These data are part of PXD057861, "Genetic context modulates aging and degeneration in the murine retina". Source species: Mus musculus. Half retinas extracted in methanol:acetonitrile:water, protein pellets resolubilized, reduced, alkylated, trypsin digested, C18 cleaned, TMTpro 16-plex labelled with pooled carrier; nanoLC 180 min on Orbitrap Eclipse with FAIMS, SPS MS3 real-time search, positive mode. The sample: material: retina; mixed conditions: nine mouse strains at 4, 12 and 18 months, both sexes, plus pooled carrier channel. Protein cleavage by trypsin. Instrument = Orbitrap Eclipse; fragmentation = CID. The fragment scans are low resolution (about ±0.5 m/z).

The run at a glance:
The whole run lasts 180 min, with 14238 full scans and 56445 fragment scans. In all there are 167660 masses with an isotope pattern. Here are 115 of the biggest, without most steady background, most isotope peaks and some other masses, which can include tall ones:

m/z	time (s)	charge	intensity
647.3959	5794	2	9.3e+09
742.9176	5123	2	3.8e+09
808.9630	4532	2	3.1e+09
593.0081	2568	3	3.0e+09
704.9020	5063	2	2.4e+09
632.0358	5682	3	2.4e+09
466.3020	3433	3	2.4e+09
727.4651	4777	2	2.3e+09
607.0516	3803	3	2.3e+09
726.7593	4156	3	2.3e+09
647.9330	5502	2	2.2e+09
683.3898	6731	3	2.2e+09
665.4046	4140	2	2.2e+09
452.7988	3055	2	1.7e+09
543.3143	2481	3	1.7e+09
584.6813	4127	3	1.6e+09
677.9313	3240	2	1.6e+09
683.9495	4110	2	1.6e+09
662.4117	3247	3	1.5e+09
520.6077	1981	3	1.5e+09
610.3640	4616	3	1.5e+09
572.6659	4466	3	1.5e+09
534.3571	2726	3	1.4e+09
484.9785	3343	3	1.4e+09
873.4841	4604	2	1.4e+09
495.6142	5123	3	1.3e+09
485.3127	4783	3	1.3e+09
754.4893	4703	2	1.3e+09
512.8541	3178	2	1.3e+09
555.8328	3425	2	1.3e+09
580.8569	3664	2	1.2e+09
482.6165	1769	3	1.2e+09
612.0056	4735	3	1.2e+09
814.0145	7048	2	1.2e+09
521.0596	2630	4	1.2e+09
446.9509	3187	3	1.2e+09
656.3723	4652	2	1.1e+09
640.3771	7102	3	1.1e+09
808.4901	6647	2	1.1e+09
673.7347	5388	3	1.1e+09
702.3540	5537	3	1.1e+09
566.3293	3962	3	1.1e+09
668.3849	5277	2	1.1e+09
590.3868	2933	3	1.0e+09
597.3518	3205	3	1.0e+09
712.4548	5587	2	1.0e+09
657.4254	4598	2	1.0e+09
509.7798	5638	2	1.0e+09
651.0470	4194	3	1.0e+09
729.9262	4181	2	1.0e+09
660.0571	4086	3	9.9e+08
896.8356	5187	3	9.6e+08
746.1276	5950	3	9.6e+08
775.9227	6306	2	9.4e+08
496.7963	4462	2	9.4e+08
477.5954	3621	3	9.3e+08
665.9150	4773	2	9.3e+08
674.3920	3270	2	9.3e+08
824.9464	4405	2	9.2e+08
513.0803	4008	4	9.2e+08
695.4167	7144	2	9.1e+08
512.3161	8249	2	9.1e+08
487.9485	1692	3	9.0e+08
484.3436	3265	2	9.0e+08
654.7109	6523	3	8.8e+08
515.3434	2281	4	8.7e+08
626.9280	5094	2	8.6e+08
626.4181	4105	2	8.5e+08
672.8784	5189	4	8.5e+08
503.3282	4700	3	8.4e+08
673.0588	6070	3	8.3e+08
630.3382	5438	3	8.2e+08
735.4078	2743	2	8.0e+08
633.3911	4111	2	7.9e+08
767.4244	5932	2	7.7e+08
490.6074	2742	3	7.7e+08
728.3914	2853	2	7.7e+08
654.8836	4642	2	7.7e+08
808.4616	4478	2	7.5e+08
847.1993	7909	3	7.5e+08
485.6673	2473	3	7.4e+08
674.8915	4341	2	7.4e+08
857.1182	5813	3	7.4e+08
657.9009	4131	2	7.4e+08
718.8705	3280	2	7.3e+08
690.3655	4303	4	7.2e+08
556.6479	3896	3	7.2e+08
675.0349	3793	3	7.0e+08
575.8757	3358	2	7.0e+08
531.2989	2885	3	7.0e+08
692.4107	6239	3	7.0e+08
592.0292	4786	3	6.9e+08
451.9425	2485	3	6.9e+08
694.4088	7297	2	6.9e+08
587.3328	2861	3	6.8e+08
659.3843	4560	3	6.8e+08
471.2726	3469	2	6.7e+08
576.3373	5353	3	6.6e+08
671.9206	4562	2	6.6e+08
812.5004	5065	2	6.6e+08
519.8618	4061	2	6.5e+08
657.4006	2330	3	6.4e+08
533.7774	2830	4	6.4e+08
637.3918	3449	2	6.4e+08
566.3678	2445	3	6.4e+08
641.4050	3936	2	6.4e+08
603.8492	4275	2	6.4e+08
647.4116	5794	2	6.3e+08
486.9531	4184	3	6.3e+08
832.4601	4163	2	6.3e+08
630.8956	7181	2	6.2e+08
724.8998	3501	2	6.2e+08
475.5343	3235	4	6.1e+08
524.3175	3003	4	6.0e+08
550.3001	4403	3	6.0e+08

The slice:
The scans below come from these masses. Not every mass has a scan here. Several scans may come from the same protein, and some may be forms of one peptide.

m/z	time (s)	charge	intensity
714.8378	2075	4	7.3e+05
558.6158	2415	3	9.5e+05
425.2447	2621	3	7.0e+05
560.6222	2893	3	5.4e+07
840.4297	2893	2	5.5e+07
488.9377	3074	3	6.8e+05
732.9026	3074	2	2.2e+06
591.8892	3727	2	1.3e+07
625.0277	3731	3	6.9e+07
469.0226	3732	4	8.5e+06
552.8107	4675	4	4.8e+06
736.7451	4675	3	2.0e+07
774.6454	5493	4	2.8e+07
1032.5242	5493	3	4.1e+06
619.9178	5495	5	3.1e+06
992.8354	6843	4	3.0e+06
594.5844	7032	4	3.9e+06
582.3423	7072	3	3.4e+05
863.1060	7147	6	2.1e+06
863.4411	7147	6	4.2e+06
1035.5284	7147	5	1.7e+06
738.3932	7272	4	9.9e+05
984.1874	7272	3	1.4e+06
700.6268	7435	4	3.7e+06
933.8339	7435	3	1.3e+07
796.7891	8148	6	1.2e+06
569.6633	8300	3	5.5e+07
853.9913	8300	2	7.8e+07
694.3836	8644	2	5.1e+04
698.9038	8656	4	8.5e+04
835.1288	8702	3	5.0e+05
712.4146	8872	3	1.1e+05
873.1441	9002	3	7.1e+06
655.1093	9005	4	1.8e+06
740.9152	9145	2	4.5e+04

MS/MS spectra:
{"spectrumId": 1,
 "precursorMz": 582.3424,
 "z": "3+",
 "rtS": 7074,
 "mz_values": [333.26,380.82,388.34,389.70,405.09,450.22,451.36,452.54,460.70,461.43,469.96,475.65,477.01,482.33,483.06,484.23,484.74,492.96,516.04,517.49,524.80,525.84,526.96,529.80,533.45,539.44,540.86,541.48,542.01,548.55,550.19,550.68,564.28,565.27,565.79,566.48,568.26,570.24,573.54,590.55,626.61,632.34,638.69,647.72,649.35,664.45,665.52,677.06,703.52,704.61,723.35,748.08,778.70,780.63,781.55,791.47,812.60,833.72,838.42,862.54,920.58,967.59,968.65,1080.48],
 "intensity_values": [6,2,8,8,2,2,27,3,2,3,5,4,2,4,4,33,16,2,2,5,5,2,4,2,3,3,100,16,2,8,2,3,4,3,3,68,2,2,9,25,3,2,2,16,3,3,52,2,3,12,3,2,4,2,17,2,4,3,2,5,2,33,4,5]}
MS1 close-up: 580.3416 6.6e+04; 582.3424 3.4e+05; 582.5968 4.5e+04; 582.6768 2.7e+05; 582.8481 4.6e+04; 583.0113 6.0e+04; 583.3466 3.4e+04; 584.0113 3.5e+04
Fragment ions: 451.36 y1, 452.54 y1+i, 483.06 y5^2, 484.23 b5^2, 540.86 b6^2, 566.48 y2, 590.55 b7^2, 647.72 y8^2, 665.52 y3, 778.70 y4, 781.55 b4, 967.59 b5, 968.65 b5+i
Candidate: [+304.2071]-FSELWIVDK[+304.2071]
Probability correct: 99%
Protein: Antiviral innate immune response receptor RIG-I (Rigi, Q6Q899)

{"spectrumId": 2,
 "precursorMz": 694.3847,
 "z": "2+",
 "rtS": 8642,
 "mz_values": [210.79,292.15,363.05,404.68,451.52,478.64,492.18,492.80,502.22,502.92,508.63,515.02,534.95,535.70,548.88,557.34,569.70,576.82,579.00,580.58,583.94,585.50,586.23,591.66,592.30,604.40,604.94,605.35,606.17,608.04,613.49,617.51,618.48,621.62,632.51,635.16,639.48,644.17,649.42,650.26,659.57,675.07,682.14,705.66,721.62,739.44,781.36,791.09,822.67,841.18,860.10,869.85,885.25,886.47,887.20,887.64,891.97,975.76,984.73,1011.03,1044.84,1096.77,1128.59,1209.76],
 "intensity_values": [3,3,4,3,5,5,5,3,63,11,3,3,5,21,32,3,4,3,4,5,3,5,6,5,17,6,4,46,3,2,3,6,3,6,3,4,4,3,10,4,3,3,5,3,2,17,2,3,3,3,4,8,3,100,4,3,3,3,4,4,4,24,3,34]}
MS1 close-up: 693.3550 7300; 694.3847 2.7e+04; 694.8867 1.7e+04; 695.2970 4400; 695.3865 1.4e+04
Fragment ions: 292.15 y2, 502.22 y4, 649.42 y5, 739.44 b4, 886.47 b5, 1096.77 b7, 1209.76 b8
Candidate: [+304.2071]-YSIAFPLLC[+57.0215]
Probability correct: 98%
Protein: Nck-associated protein 1 (Nckap1, P28660)

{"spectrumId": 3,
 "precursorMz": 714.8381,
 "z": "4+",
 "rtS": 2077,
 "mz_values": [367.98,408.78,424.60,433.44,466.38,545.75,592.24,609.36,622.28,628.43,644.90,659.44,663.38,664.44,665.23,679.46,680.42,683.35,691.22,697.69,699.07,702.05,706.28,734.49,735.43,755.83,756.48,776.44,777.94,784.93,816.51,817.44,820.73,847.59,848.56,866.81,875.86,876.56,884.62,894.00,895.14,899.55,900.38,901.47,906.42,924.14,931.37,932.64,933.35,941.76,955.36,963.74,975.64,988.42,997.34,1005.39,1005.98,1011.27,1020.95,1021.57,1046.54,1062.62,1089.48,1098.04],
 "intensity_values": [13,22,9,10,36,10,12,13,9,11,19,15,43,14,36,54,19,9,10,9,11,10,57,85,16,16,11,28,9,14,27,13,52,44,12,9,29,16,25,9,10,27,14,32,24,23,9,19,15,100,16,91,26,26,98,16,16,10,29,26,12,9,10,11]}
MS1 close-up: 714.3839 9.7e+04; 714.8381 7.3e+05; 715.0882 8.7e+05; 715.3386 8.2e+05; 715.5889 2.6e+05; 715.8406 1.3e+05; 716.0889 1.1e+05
Fragment ions: 433.44 b1, 466.38 y8^2, 592.24 y5, 663.38 b3, 664.44 b3+i, 679.46 y6, 680.42 y6+i, 734.49 b4, 735.43 b4+i, 784.93 y13^2, 816.51 y7, 817.44 y7+i, 820.73 y14^2, 847.59 b5, 848.56 b5+i, 884.62 y15^2, 931.37 y8, 941.76 y16^2, 963.74 b14^2, 975.64 b6, 1046.54 y9
Candidate: [+304.2071]-QTEALQNQAQHQEDDHSQMGTR
Probability correct: 99%
Protein: Isoform 2 of Pyridoxal-dependent decarboxylase domain-containing protein 1 (Pdxdc1, Q99K01-2)

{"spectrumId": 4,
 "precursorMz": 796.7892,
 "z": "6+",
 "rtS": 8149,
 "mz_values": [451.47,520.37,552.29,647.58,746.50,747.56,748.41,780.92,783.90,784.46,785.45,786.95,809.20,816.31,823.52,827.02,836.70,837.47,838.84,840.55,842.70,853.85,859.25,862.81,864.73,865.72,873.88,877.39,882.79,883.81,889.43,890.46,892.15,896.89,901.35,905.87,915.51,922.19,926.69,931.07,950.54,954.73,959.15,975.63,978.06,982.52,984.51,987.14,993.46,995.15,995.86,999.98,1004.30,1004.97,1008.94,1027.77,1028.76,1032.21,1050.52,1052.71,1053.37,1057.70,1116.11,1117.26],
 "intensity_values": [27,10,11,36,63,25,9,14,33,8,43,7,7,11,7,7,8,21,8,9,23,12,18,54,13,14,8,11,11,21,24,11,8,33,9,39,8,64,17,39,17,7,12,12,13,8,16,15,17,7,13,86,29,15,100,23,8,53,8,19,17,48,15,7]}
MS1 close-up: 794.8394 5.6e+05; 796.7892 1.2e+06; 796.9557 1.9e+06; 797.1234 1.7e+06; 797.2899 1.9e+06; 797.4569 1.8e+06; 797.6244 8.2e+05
Fragment ions: 451.47 y1, 647.58 b3, 746.50 b4, 747.56 b4+i, 823.52 y20^3, 926.69 y6, 1057.70 b7
Candidate: [+304.2071]-QVDVPTLTGAFGILASHVPTLQVLRPGLVVVHTEDGTTTK[+304.2071]
Probability correct: 90%
Protein: ATP synthase F(1) complex subunit delta, mitochondrial (Atp5f1d, Q9D3D9)

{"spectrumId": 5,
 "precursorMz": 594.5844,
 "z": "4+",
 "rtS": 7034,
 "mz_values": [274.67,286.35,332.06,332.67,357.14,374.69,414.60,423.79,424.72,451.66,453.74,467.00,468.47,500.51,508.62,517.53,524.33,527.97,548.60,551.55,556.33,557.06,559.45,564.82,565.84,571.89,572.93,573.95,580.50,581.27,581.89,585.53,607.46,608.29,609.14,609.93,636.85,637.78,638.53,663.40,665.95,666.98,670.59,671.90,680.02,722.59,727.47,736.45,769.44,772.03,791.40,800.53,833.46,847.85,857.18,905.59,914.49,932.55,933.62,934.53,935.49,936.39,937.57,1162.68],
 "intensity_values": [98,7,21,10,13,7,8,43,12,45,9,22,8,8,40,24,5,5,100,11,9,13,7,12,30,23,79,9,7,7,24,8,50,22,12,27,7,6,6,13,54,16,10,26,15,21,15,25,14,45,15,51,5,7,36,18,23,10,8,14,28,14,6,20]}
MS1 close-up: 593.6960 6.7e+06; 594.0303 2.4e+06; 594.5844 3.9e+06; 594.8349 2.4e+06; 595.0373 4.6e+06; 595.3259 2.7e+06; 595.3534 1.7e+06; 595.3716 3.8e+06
Fragment ions: 332.67 y3^2, 451.66 y1, 548.60 y2, 607.46 y9^2, 680.02 b9^2, 722.59 y11^2, 736.45 b10^2, 769.44 b4, 772.03 b11^2, 800.53 b12^2, 833.46 y5, 857.18 b13^2, 932.55 b5, 1162.68 b7
Candidate: [+304.2071]-FGPYYTEPVIAGLDPK[+304.2071]
Probability correct: 99%
Protein: Proteasome subunit beta type-3 (Psmb3, Q9R1P1)

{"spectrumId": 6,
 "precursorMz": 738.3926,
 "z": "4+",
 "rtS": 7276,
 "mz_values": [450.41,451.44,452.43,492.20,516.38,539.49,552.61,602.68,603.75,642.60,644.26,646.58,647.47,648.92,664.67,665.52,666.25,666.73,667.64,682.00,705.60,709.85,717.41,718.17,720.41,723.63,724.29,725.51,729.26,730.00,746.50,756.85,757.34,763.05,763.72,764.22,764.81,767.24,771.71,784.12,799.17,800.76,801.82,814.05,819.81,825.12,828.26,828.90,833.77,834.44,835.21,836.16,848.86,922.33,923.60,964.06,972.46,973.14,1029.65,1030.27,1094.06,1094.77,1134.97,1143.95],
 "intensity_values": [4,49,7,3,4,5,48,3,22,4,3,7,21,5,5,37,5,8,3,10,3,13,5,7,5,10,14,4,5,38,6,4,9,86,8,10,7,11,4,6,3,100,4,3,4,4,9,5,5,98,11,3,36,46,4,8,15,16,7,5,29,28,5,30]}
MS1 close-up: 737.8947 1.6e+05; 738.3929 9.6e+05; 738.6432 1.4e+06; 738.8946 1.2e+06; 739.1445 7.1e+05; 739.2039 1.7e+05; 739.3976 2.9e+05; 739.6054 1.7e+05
Fragment ions: 451.44 y1, 452.43 y1+i, 552.61 y2, 603.75 b7^2, 646.58 b3, 647.47 y3-H2O, 665.52 y3, 709.85 b9^2 or y9^2, 767.24 b10^2, 848.86 b11^2, 922.33 b12^2, 972.46 b13^2, 1029.65 b14^2, 1094.06 b15^2, 1143.95 b16^2
Candidate: [+304.2071]-VLEFHFEPNDYFTNEVLTK[+304.2071]
Probability correct: 99%
Protein: Nucleosome assembly protein 1-like 1 (Nap1l1, P28656)

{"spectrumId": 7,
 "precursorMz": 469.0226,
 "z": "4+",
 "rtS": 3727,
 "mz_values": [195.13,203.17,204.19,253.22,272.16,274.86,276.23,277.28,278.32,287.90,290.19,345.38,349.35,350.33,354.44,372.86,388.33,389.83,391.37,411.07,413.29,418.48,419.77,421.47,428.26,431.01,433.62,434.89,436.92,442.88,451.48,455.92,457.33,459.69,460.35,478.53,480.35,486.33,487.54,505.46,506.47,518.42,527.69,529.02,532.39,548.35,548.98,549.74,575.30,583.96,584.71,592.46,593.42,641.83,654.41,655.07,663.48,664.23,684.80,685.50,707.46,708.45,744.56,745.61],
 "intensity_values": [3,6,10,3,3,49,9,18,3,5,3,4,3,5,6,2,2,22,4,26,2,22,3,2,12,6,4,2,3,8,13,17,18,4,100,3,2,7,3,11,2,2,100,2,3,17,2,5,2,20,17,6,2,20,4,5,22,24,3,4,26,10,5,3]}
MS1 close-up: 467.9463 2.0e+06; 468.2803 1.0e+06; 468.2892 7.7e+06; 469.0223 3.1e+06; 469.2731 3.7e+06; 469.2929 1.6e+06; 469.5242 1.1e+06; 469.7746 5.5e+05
Fragment ions: 274.86 y2^2, 389.83 y8^3, 411.07 b5^2, 418.48 b1, 428.26 y9^3, 451.48 y1, 457.33 y10^3, 505.46 b2, 506.47 b2+i, 527.69 y7^2, 548.35 y2, 583.96 y8^2, 592.46 b3, 593.42 b3+i, 641.83 y9^2, 663.48 b10^2, 707.46 b4, 708.45 b4+i, 744.56 y4, 745.61 y4+i
Candidate: [+304.2071]-ISSDLDGHPVPK[+304.2071]
Probability correct: 99%
Protein: Transketolase (Tkt, P40142)

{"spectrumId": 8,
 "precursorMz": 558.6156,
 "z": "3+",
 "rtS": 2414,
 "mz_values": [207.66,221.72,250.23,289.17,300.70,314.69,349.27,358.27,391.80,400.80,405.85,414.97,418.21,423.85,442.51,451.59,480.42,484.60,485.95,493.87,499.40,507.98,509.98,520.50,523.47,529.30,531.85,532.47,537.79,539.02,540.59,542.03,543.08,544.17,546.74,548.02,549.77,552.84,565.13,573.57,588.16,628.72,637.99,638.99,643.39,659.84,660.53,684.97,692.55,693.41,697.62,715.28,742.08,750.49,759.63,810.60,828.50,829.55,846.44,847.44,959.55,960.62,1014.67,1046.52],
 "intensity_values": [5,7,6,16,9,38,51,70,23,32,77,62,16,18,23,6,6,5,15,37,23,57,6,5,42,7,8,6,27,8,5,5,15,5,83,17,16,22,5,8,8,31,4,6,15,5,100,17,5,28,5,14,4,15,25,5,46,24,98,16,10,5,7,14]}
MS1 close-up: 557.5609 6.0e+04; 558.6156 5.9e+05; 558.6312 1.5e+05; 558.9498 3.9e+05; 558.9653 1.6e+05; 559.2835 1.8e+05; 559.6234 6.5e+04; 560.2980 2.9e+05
Fragment ions: 289.17 y2, 358.27 b4^2, 414.97 b5^2, 418.21 y3, 423.85 y6^2, 442.51 b1, 480.42 y7^2, 499.40 b2, 507.98 b6^2, 546.74 y4, 552.84 p-H2O^3, 565.13 b7^2, 628.72 b3 or b8^2, 660.53 y5, 693.41 b9^2, 697.62 b4-H2O, 750.49 b10^2, 810.60 b5-H2O, 828.50 b5, 829.55 b5+i, 846.44 y6, 847.44 y6+i, 959.55 y7, 960.62 y7+i, 1014.67 b6, 1046.52 y8
Candidate: [+304.2071]-HGESLWNQENR
Probability correct: 99%
Protein: Phosphoglycerate mutase 2 (Pgam2, O70250)

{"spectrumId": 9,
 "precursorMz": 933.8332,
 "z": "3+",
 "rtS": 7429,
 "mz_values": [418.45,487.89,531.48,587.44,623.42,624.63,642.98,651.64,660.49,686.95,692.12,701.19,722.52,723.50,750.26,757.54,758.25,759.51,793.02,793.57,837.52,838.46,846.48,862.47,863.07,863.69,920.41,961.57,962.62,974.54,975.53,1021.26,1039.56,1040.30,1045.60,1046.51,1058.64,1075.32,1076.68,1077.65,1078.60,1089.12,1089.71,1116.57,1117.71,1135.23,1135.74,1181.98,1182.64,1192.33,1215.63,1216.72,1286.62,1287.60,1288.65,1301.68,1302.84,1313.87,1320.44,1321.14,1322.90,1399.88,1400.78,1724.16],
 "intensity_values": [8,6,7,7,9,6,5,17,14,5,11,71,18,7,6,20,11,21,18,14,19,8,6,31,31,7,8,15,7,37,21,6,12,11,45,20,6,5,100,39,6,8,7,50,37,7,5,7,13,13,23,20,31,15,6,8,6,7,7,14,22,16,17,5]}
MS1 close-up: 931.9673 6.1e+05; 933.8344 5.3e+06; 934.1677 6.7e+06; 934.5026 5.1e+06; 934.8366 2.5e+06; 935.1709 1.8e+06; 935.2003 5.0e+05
Fragment ions: 418.45 b1, 487.89 y8^2, 531.48 b2, 587.44 b8^2, 623.42 y5, 660.49 b3, 722.52 y6, 723.50 y6+i, 750.26 y14^2, 757.54 b11^2, 759.51 b4, 793.02 b12^2, 837.52 y7, 838.46 y7+i, 846.48 b5, 862.47 y16^2, 961.57 b6, 962.62 b6+i, 974.54 y8, 975.53 y8+i, 1021.26 y19^2, 1039.56 b17^2, 1045.60 y9, 1046.51 y9+i, 1058.64 b7-H2O, 1076.68 b7, 1077.65 b7+i, 1089.12 b18^2, 1116.57 y10, 1135.23 y21^2, 1215.63 y11, 1216.72 y11+i, 1286.62 y12, 1287.60 y12+i, 1301.68 b9, 1302.84 b9+i, 1399.88 y13, 1400.78 b10
Candidate: [+304.2071]-LLEVSDDPQVLAVAAHDVGEYVR
Probability correct: 99%
Protein: V-type proton ATPase subunit H (Atp6v1h, Q8BVE3)

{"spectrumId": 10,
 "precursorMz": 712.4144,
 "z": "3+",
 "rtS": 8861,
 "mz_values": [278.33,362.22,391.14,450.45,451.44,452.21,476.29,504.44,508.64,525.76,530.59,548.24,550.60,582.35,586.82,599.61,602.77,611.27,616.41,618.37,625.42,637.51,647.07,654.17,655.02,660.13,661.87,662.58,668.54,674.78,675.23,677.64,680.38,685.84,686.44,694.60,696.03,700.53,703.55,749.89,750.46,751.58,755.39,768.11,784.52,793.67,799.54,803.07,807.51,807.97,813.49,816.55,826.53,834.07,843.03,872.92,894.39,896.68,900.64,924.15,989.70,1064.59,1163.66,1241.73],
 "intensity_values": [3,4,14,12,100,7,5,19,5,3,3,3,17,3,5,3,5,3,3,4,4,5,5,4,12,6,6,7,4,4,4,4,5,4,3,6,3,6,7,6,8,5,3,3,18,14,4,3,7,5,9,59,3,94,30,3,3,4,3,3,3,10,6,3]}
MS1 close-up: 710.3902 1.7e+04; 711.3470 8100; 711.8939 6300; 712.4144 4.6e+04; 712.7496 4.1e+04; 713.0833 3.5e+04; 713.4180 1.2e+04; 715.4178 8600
Fragment ions: 278.33 b2, 391.14 b3, 451.44 y1, 504.44 b4, 550.60 y2, 637.51 y3, 700.53 b6, 768.11 y11^2, 784.52 b14-H2O^2, 793.67 b14^2, 813.49 b7, 816.55 y12^2, 834.07 b15-H2O^2, 843.03 b15^2, 900.64 b8, 989.70 y6-H2O, 1241.73 b11
Candidate: YNIIPVLSDILQESVK[+304.2071]
Probability correct: 99%
Protein: V-type proton ATPase subunit H (Atp6v1h, Q8BVE3)

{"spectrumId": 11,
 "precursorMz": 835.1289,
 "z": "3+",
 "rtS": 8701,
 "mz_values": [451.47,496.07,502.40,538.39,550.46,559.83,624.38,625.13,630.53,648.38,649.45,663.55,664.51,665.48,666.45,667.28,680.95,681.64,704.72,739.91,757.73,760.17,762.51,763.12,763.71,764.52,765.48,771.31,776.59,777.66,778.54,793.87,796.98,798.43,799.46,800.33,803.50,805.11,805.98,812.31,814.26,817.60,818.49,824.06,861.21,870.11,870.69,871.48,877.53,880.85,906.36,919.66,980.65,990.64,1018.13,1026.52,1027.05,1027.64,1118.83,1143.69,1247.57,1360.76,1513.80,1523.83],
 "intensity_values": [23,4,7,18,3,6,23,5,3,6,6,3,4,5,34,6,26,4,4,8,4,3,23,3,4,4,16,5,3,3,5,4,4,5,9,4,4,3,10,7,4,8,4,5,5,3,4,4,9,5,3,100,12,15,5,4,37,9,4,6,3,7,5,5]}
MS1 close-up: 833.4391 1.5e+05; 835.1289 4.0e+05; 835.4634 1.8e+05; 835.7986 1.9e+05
Fragment ions: 451.47 y1, 538.39 y2, 624.38 b8^2, 649.45 y3-NH3, 666.45 y3, 667.28 y3+i, 680.95 b9^2, 762.51 b10^2, 764.52 b4, 765.48 y4, 796.98 b11-H2O^2, 805.98 b11^2, 870.11 b12^2, 870.69 y12^2, 877.53 b5, 919.66 b13^2, 980.65 y6, 990.64 b6, 1018.13 b15-H2O^2, 1027.05 b15^2, 1143.69 y7, 1360.76 b9, 1513.80 y10, 1523.83 b10
Candidate: [+304.2071]-MAEQIIQEIYSQVQSK[+304.2071]
Probability correct: 99%
Protein: Transketolase (Tkt, P40142)

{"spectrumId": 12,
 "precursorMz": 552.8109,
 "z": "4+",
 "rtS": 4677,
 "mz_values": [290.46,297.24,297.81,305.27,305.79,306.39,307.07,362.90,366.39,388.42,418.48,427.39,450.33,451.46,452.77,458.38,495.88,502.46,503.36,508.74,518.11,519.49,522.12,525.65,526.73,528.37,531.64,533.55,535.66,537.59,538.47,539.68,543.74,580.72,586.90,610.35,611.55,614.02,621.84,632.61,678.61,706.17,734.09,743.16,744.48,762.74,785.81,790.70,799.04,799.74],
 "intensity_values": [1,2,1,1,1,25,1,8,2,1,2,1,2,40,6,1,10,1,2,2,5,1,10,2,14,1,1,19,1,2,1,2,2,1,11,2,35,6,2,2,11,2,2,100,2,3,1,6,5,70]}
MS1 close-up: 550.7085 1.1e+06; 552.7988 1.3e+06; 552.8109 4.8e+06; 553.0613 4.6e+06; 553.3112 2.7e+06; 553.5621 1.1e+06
Fragment ions: 306.39 y2^2, 362.90 y3^2, 451.46 y1, 526.73 y11^3, 611.55 y2, 614.02 b9^2, 678.61 b10^2, 743.16 b11^2, 790.70 b12-H2O^2, 799.74 b12^2
Candidate: [+304.2071]-TIIVDGHSVEELC[+57.0215]K[+304.2071]
Probability correct: 99%
Protein: Transketolase (Tkt, P40142)

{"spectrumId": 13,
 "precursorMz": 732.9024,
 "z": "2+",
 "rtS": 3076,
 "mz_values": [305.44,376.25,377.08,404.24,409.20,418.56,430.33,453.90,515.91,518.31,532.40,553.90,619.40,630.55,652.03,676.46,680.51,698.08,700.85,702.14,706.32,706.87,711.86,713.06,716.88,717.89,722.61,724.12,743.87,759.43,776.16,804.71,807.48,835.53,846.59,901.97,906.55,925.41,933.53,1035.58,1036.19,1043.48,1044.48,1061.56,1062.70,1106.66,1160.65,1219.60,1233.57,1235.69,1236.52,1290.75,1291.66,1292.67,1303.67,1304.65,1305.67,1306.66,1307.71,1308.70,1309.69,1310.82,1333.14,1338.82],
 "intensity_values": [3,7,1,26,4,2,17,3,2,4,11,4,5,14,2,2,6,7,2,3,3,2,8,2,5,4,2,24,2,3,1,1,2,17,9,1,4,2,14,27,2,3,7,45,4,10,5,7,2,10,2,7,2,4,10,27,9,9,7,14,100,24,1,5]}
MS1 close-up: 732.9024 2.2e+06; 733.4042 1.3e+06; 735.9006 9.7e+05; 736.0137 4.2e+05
Fragment ions: 376.25 a1, 404.24 b1, 430.33 y4, 532.40 b2, 619.40 b3, 630.55 y6, 706.32 b4, 724.12 p-H2O^2, 759.43 y7, 807.48 a5, 835.53 b5, 846.59 y8, 906.55 b6, 933.53 y9, 1035.58 b7, 1043.48 y10-H2O, 1044.48 y10-NH3, 1061.56 y10, 1062.70 y10+i, 1106.66 b8, 1219.60 b9, 1290.75 b10, 1291.66 b10+i
Candidate: [+304.2071]-VQSSEAEALAR
Probability correct: 99%
Protein: GTP-binding protein Di-Ras2 (Diras2, Q5PR73)

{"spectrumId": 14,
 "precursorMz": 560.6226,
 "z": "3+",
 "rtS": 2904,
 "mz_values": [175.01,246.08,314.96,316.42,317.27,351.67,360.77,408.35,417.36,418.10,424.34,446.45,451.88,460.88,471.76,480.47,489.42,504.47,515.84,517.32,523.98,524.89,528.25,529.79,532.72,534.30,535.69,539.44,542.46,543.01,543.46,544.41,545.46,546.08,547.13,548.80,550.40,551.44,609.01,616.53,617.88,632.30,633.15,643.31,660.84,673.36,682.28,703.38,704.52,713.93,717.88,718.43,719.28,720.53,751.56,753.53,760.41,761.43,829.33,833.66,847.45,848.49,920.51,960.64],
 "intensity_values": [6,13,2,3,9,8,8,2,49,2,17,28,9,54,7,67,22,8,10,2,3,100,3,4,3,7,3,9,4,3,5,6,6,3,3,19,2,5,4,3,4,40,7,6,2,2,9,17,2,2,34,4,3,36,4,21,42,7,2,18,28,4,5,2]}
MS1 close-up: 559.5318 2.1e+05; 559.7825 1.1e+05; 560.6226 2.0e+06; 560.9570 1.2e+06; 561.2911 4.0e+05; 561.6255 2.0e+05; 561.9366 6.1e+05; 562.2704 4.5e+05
Fragment ions: 246.08 y2, 317.27 y3, 417.36 b5^2, 424.34 y9^2, 446.45 y4, 460.88 b6^2, 480.47 b7-H2O^2 or y10^2, 489.42 b7^2, 504.47 b2, 515.84 b8-H2O^2, 524.89 b8^2, 632.30 y6, 633.15 y6+i, 682.28 b11^2, 703.38 y7, 704.52 y7+i, 717.88 b12^2, 720.53 b4, 753.53 b13^2, 760.41 y8, 761.43 y8+i, 833.66 b5, 847.45 y9, 848.49 y9+i, 920.51 b6
Candidate: [+304.2071]-AQSELSGAADEAAR
Probability correct: 99%
Protein: ATP synthase F(1) complex subunit delta, mitochondrial (Atp5f1d, Q9D3D9)

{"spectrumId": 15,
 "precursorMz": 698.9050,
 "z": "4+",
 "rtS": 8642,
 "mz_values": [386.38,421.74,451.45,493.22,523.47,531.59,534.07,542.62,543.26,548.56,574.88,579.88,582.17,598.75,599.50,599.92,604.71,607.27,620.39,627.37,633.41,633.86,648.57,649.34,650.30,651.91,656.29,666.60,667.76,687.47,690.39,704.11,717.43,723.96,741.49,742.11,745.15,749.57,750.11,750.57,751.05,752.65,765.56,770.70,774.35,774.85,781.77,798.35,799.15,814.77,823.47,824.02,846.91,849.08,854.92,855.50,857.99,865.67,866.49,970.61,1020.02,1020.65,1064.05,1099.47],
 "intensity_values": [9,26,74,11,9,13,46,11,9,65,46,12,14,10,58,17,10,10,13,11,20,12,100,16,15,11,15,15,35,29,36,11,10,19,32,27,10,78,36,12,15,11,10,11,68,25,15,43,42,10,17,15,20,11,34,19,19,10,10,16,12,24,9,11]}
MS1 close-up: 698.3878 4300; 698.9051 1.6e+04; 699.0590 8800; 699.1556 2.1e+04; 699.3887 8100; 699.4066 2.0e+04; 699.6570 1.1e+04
Fragment ions: 451.45 y1, 574.88 y8^2, 648.57 y9^2, 666.60 y3, 741.49 y10^2, 749.57 b11^2, 798.35 y11^2, 823.47 b5-H2O or b12^2, 854.92 y12^2, 865.67 y5, 1064.05 b17^2
Candidate: [+304.2071]-QIPVVGSVLNWFSPVQASQK[+304.2071]
Probability correct: 99%
Protein: Isoform 2 of Pyridoxal-dependent decarboxylase domain-containing protein 1 (Pdxdc1, Q99K01-2) (or a close relative)

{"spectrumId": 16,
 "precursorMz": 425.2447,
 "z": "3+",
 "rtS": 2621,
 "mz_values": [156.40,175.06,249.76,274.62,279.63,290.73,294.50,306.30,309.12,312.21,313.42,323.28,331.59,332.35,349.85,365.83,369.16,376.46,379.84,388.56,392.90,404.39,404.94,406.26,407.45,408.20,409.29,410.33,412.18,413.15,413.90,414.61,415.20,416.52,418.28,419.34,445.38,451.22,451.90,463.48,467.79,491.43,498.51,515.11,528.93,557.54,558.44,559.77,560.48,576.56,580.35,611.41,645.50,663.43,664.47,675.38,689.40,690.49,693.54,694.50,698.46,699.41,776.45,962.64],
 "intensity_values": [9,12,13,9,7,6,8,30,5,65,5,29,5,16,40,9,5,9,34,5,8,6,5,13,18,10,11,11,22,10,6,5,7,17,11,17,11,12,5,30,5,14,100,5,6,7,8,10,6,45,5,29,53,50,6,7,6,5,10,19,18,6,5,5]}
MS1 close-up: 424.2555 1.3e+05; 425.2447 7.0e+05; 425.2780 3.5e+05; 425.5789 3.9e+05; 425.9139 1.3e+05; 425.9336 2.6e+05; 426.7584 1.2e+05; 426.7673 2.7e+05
Fragment ions: 175.06 y1, 249.76 y4^2, 306.30 y5^2, 312.21 y2, 323.28 b4-H2O^2, 332.35 b4^2, 349.85 y6^2, 376.46 b1, 379.84 b5-H2O^2, 406.26 y7^2, 409.29 y3-H2O, 410.33 y3-NH3, 419.34 p-H2O^3, 445.38 b2-H2O, 463.48 b2, 498.51 y4, 558.44 b3-H2O, 576.56 b3, 611.41 y5, 645.50 b4-H2O, 663.43 b4, 664.47 b4+i, 698.46 y6, 699.41 y6+i, 776.45 b5, 962.64 b7
Candidate: [+304.2071]-ASLSLADHR
Probability correct: 99%
Protein: Nck-associated protein 1 (Nckap1, P28660)

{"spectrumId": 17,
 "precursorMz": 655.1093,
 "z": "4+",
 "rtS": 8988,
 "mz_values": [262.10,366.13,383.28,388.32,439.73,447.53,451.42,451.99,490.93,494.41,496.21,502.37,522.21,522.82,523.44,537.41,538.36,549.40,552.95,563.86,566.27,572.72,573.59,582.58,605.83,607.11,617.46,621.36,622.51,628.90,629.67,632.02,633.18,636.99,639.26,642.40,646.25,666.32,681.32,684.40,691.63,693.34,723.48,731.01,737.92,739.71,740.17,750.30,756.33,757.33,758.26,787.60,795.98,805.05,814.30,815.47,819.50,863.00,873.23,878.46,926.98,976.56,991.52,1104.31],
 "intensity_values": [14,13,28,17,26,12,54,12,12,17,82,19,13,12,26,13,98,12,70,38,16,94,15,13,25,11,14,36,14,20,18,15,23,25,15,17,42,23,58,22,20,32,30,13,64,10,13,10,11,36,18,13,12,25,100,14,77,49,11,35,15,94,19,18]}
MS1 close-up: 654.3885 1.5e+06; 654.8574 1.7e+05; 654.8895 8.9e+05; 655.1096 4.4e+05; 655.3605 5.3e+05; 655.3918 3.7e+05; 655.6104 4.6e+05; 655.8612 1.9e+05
Relative to scan 11, this peptide measures about 114.04 Da heavier. Shared peaks include that scan's y1, y2 and y3. Moved by the same mass, divided by the ion's charge: scan 11's b4 to 878.46 (b5 here), b5 to 991.52 (b6 here), b8^2 to 681.32 (b9^2 here), b9^2 to 737.92 (b10^2 here), b10^2 to 819.50 (b11^2 here).
Fragment ions: 383.28 y4^2, 447.53 y5^2, 451.42 y1, 490.93 y6^2, 538.36 y2, 621.36 b3, 622.51 b3+i, 628.90 y8^2, 666.32 y3, 681.32 b9^2, 693.34 y9^2, 737.92 b10^2, 750.30 b4, 757.33 y10^2, 814.30 y11^2, 819.50 b11^2, 863.00 b12^2, 878.46 b5, 926.98 b13^2, 976.56 b14^2, 991.52 b6
Candidate: [+304.2071]-NMAEQIIQEIYSQVQSK[+304.2071]
Probability correct: 99%
Protein: Transketolase (Tkt, P40142)

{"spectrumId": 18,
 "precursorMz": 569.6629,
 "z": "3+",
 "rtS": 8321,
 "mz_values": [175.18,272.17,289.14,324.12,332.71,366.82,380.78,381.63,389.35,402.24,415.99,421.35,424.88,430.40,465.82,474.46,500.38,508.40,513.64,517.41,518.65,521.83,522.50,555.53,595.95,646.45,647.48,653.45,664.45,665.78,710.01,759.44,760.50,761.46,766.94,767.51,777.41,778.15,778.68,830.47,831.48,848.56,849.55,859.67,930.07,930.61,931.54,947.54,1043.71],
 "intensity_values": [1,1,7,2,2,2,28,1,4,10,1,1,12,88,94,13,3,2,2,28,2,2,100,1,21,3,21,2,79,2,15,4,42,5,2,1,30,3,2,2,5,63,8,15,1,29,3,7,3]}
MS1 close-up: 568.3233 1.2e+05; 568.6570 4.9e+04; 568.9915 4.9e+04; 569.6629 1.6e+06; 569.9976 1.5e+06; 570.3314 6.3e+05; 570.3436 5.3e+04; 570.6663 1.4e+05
Fragment ions: 289.14 y2, 389.35 y6^2, 402.24 y3, 424.88 y7^2, 430.40 b5^2, 465.82 b6^2, 474.46 y8^2, 500.38 y4-NH3, 513.64 b7-H2O^2, 517.41 y4, 521.83 y9-H2O^2, 522.50 b7^2, 595.95 b8^2, 646.45 y5-H2O, 647.48 b3, 653.45 b9^2, 664.45 y5, 710.01 b10^2, 759.44 y6-H2O, 760.50 b4, 761.46 b4+i, 777.41 y6, 848.56 y7, 849.55 y7+i, 859.67 b5, 930.61 b6, 931.54 b6+i, 947.54 y8, 1043.71 b7
Candidate: [+304.2071]-LDNLVAIFDINR
Probability correct: 99%
Protein: Transketolase (Tkt, P40142)

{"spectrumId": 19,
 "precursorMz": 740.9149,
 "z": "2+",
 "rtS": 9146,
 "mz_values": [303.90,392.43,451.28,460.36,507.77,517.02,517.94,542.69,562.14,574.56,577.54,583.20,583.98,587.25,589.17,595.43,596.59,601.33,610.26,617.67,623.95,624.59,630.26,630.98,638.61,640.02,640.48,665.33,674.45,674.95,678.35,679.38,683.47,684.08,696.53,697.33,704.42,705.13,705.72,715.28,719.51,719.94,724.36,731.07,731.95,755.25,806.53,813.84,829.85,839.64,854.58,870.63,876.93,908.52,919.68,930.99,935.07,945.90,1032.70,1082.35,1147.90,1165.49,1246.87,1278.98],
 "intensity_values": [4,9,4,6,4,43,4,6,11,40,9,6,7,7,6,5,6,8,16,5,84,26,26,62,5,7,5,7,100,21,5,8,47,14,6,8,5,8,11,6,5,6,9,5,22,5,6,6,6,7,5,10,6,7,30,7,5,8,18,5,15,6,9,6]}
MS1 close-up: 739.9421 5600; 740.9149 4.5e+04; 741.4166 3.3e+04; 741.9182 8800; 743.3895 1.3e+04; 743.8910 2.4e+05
Fragment ions: 562.14 y5, 705.72 b3, 731.95 p-H2O^2, 806.53 b4, 919.68 b5, 1032.70 b6, 1147.90 b7, 1246.87 b8
Candidate: [+304.2071]-TLWTILDVTD
Probability correct: 90%
Protein: Phosphoglycerate mutase 2 (Pgam2, O70250)

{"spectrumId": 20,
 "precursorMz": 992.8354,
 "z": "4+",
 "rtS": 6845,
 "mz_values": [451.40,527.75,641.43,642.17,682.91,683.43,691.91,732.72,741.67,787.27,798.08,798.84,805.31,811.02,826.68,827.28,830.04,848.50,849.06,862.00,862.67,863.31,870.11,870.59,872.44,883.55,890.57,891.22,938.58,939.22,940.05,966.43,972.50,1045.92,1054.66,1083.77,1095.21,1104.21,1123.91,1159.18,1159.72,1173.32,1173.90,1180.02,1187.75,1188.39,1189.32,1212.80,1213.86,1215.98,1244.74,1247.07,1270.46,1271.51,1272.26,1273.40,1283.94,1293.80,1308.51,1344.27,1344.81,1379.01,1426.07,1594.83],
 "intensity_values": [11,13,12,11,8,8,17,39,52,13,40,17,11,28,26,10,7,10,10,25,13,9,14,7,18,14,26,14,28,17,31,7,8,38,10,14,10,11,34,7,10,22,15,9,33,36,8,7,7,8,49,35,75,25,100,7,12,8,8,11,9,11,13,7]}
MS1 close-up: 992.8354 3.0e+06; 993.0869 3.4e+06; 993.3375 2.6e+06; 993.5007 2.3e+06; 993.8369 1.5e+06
Fragment ions: 451.40 y1, 527.75 b4^2, 641.43 b6^2, 741.67 b8^2, 787.27 b17^3, 798.08 b9^2, 811.02 b18^3, 826.68 b10^2, 830.04 y19^3, 862.00 b11^2, 870.11 y11^2, 872.44 b20^3, 883.55 y2, 938.58 y12^2, 940.05 b13^2, 972.50 y23^3, 1045.92 y14^2, 1054.66 b4, 1083.77 y4, 1095.21 y15^2, 1123.91 y16^2, 1159.18 y17^2, 1180.02 b17^2, 1187.75 y18^2, 1212.80 y5, 1215.98 b18^2, 1244.74 y19^2, 1272.26 b19^2, 1283.94 y6, 1293.80 y20^2, 1344.27 y21^2, 1379.01 b22^2, 1426.07 y8, 1594.83 b9
Candidate: [+304.2071]-SK[+304.2071]DDQVTVIGAGVTLHEALAAAESLK[+304.2071]K[+304.2071]
Probability correct: 99%
Protein: Transketolase (Tkt, P40142)

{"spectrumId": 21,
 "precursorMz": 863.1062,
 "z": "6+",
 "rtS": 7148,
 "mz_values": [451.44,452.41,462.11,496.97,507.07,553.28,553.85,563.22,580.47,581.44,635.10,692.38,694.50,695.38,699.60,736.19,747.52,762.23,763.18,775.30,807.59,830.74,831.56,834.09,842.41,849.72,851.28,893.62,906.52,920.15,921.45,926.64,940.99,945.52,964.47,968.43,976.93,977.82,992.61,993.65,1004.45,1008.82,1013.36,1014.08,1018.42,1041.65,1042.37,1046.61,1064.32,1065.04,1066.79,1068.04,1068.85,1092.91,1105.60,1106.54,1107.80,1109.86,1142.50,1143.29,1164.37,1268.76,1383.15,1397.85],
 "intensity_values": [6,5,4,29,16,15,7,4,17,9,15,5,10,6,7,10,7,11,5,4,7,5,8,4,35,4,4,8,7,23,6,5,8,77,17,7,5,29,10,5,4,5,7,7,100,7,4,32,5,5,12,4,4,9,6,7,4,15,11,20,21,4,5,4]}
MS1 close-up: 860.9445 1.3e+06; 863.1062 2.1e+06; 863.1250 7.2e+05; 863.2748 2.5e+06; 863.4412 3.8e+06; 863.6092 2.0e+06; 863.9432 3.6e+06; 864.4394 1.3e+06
Fragment ions: 451.44 y1, 496.97 b6^2, 507.07 y3^2, 553.28 a2 or b7^2, 580.47 y2, 635.10 b8^2, 694.50 b3, 695.38 b3+i, 736.19 y7^2, 807.59 b4, 893.62 a5, 992.61 b6, 993.65 b6+i, 1105.60 b7, 1268.76 b8, 1397.85 b9
Candidate: [+304.2071]-FEIINAIYEPTEEEC[+57.0215]EWK[+304.2071]PDEEDEVSEELK[+304.2071]EK[+304.2071]
Probability correct: 99%
Protein: Nucleosome assembly protein 1-like 1 (Nap1l1, P28656)

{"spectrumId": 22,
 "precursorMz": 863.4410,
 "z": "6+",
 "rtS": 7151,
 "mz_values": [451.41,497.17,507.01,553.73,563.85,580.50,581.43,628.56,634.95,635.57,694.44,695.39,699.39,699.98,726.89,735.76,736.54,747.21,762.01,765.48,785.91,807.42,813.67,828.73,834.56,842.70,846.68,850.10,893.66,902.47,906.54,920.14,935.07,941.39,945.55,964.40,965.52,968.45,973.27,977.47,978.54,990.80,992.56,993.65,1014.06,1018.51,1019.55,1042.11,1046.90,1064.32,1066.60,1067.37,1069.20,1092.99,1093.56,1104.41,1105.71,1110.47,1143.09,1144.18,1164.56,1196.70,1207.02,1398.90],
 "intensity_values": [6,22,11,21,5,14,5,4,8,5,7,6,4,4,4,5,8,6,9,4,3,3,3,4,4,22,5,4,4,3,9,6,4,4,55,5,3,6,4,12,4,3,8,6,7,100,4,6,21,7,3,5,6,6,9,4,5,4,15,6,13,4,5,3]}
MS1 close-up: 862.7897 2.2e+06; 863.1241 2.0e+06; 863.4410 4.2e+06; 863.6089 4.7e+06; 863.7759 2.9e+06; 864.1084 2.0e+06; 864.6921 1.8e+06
Fragment ions: 451.41 y1, 497.17 b6^2, 507.01 y3^2, 580.50 y2, 694.44 b3, 807.42 b4, 992.56 b6, 993.65 b6+i, 1105.71 b7, 1143.09 y14^2
Candidate: [+304.2071]-FEIINAIYEPTEEEC[+57.0215]EWK[+304.2071]PDEEDEVSEELK[+304.2071]EK[+304.2071] selected as M+2
Probability correct: 75%
Competing matches: [+304.2071]-FEIIN[+0.9840]AIYEPTEEEC[+57.0215]EWK[+304.2071]PDEEDEVSEELK[+304.2071]EK[+304.2071] selected as M+1 (25%)
Protein: Nucleosome assembly protein 1-like 1 (Nap1l1, P28656)

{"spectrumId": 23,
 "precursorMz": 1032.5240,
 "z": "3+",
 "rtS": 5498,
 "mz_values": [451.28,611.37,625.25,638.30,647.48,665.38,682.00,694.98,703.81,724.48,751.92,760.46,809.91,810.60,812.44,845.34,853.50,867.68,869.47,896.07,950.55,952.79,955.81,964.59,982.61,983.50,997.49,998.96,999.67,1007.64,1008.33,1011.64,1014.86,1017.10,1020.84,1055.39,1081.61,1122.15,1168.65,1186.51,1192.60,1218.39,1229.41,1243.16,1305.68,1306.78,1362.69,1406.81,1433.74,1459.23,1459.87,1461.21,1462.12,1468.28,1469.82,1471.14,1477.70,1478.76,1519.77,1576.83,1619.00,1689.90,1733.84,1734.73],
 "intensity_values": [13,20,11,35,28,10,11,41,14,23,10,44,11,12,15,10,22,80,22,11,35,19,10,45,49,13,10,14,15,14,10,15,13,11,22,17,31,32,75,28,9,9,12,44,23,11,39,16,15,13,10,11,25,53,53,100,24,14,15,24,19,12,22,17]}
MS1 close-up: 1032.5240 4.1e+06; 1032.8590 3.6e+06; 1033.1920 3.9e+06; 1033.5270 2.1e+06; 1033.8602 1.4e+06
Against scan 12, the neutral mass is about 887.34 Da heavier. Shared peaks include scan 12's y1 and y2. Moved by the same mass, divided by the ion's charge: that scan's b10^2 to 1122.15 (b17^2 here), b11^2 to 1186.51 (b18^2 here), b12^2 to 1243.16 (b19^2 here).
Fragment ions: 451.28 y1, 611.37 y2, 647.48 b8^2, 665.38 b3, 682.00 y9^2, 703.81 b9^2, 724.48 y3, 760.46 b10^2, 809.91 b11^2, 812.44 b4, 845.34 y12^2, 853.50 y4, 867.68 b12^2, 869.47 b5, 896.07 b13^2, 952.79 y14^2, 964.59 b14^2, 982.61 y5, 983.50 y5+i, 1008.33 b15^2, 1055.39 b6, 1081.61 y6, 1122.15 b17^2, 1168.65 y7, 1186.51 b18^2, 1192.60 b7, 1243.16 b19^2, 1305.68 y8, 1306.78 y8+i, 1362.69 y9, 1406.81 b9, 1477.70 y10, 1478.76 y10+i, 1519.77 b10, 1576.83 y11, 1619.00 b11, 1689.90 y12, 1733.84 b12, 1734.73 b12+i
Candidate: [+304.2071]-C[+57.0215]EAFGWHTIIVDGHSVEELC[+57.0215]K[+304.2071]
Probability correct: 99%
Protein: Transketolase (Tkt, P40142)

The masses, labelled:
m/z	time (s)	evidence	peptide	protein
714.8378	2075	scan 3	[+304.2071]-QTEALQNQAQHQEDDHSQMGTR	Pdxdc1
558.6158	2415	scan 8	[+304.2071]-HGESLWNQENR	Pgam2
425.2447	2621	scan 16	[+304.2071]-ASLSLADHR	Nckap1
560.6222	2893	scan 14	[+304.2071]-AQSELSGAADEAAR	Atp5f1d
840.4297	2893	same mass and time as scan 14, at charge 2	[+304.2071]-AQSELSGAADEAAR	Atp5f1d
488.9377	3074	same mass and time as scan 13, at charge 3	[+304.2071]-VQSSEAEALAR	Diras2
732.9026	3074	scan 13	[+304.2071]-VQSSEAEALAR	Diras2
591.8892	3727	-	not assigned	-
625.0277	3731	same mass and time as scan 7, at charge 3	[+304.2071]-ISSDLDGHPVPK[+304.2071]	Tkt
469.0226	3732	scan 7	[+304.2071]-ISSDLDGHPVPK[+304.2071]	Tkt
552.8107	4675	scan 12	[+304.2071]-TIIVDGHSVEELC[+57.0215]K[+304.2071]	Tkt
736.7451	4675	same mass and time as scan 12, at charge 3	[+304.2071]-TIIVDGHSVEELC[+57.0215]K[+304.2071]	Tkt
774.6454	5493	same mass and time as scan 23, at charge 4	[+304.2071]-C[+57.0215]EAFGWHTIIVDGHSVEELC[+57.0215]K[+304.2071]	Tkt
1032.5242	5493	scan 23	[+304.2071]-C[+57.0215]EAFGWHTIIVDGHSVEELC[+57.0215]K[+304.2071]	Tkt
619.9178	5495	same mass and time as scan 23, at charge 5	[+304.2071]-C[+57.0215]EAFGWHTIIVDGHSVEELC[+57.0215]K[+304.2071]	Tkt
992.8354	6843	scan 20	[+304.2071]-SK[+304.2071]DDQVTVIGAGVTLHEALAAAESLK[+304.2071]K[+304.2071]	Tkt
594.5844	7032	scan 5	[+304.2071]-FGPYYTEPVIAGLDPK[+304.2071]	Psmb3
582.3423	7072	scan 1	[+304.2071]-FSELWIVDK[+304.2071]	Rigi
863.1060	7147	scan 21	[+304.2071]-FEIINAIYEPTEEEC[+57.0215]EWK[+304.2071]PDEEDEVSEELK[+304.2071]EK[+304.2071]	Nap1l1
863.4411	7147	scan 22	[+304.2071]-FEIINAIYEPTEEEC[+57.0215]EWK[+304.2071]PDEEDEVSEELK[+304.2071]EK[+304.2071] selected as M+2 (uncertain)	Nap1l1
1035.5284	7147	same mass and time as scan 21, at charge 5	[+304.2071]-FEIINAIYEPTEEEC[+57.0215]EWK[+304.2071]PDEEDEVSEELK[+304.2071]EK[+304.2071]	Nap1l1
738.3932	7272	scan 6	[+304.2071]-VLEFHFEPNDYFTNEVLTK[+304.2071]	Nap1l1
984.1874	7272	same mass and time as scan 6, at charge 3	[+304.2071]-VLEFHFEPNDYFTNEVLTK[+304.2071]	Nap1l1
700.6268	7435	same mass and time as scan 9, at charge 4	[+304.2071]-LLEVSDDPQVLAVAAHDVGEYVR	Atp6v1h
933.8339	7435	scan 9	[+304.2071]-LLEVSDDPQVLAVAAHDVGEYVR	Atp6v1h
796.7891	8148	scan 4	[+304.2071]-QVDVPTLTGAFGILASHVPTLQVLRPGLVVVHTEDGTTTK[+304.2071]	Atp5f1d
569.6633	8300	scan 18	[+304.2071]-LDNLVAIFDINR	Tkt
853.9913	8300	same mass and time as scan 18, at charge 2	[+304.2071]-LDNLVAIFDINR	Tkt
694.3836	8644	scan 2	[+304.2071]-YSIAFPLLC[+57.0215]	Nckap1
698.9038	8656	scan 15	[+304.2071]-QIPVVGSVLNWFSPVQASQK[+304.2071]	Pdxdc1 (or a close relative)
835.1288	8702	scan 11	[+304.2071]-MAEQIIQEIYSQVQSK[+304.2071]	Tkt
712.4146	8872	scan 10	YNIIPVLSDILQESVK[+304.2071]	Atp6v1h
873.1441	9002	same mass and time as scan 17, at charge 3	[+304.2071]-NMAEQIIQEIYSQVQSK[+304.2071]	Tkt
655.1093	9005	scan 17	[+304.2071]-NMAEQIIQEIYSQVQSK[+304.2071]	Tkt
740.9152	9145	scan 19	[+304.2071]-TLWTILDVTD	Pgam2

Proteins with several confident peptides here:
- Scans 2 and 16: 2 peptides of Nck-associated protein 1 (Nckap1, P28660). These scans cover residues 502-510 and 565-573 of its 1128 residues.
- Scans 3 and 15: 2 peptides of Isoform 2 of Pyridoxal-dependent decarboxylase domain-containing protein 1 (Pdxdc1, Q99K01-2). These scans cover residues 640-659 and 762-783 of its 788 residues. 1 of the peptides could also come from a close relative.
- Scans 4 and 14: 2 peptides of ATP synthase F(1) complex subunit delta, mitochondrial (Atp5f1d, Q9D3D9). These scans cover residues 57-96 and 137-150 of its 168 residues.
- Scans 6, 21 and 22: 2 peptides of Nucleosome assembly protein 1-like 1 (Nap1l1, P28656). These scans cover residues 118-149 and 213-231 of its 391 residues.
- Scans 7, 11, 12, 17, 18, 20 and 23: 7 peptides of Transketolase (Tkt, P40142). These scans cover residues 103-114, 175-186, 206-226, 265-281 and 498-524 of its 623 residues.
- Scans 8 and 19: 2 peptides of Phosphoglycerate mutase 2 (Pgam2, O70250). These scans cover residues 11-21 and 66-75 of its 253 residues.
- Scans 9 and 10: 2 peptides of V-type proton ATPase subunit H (Atp6v1h, Q8BVE3). These scans cover residues 263-278 and 397-419 of its 483 residues.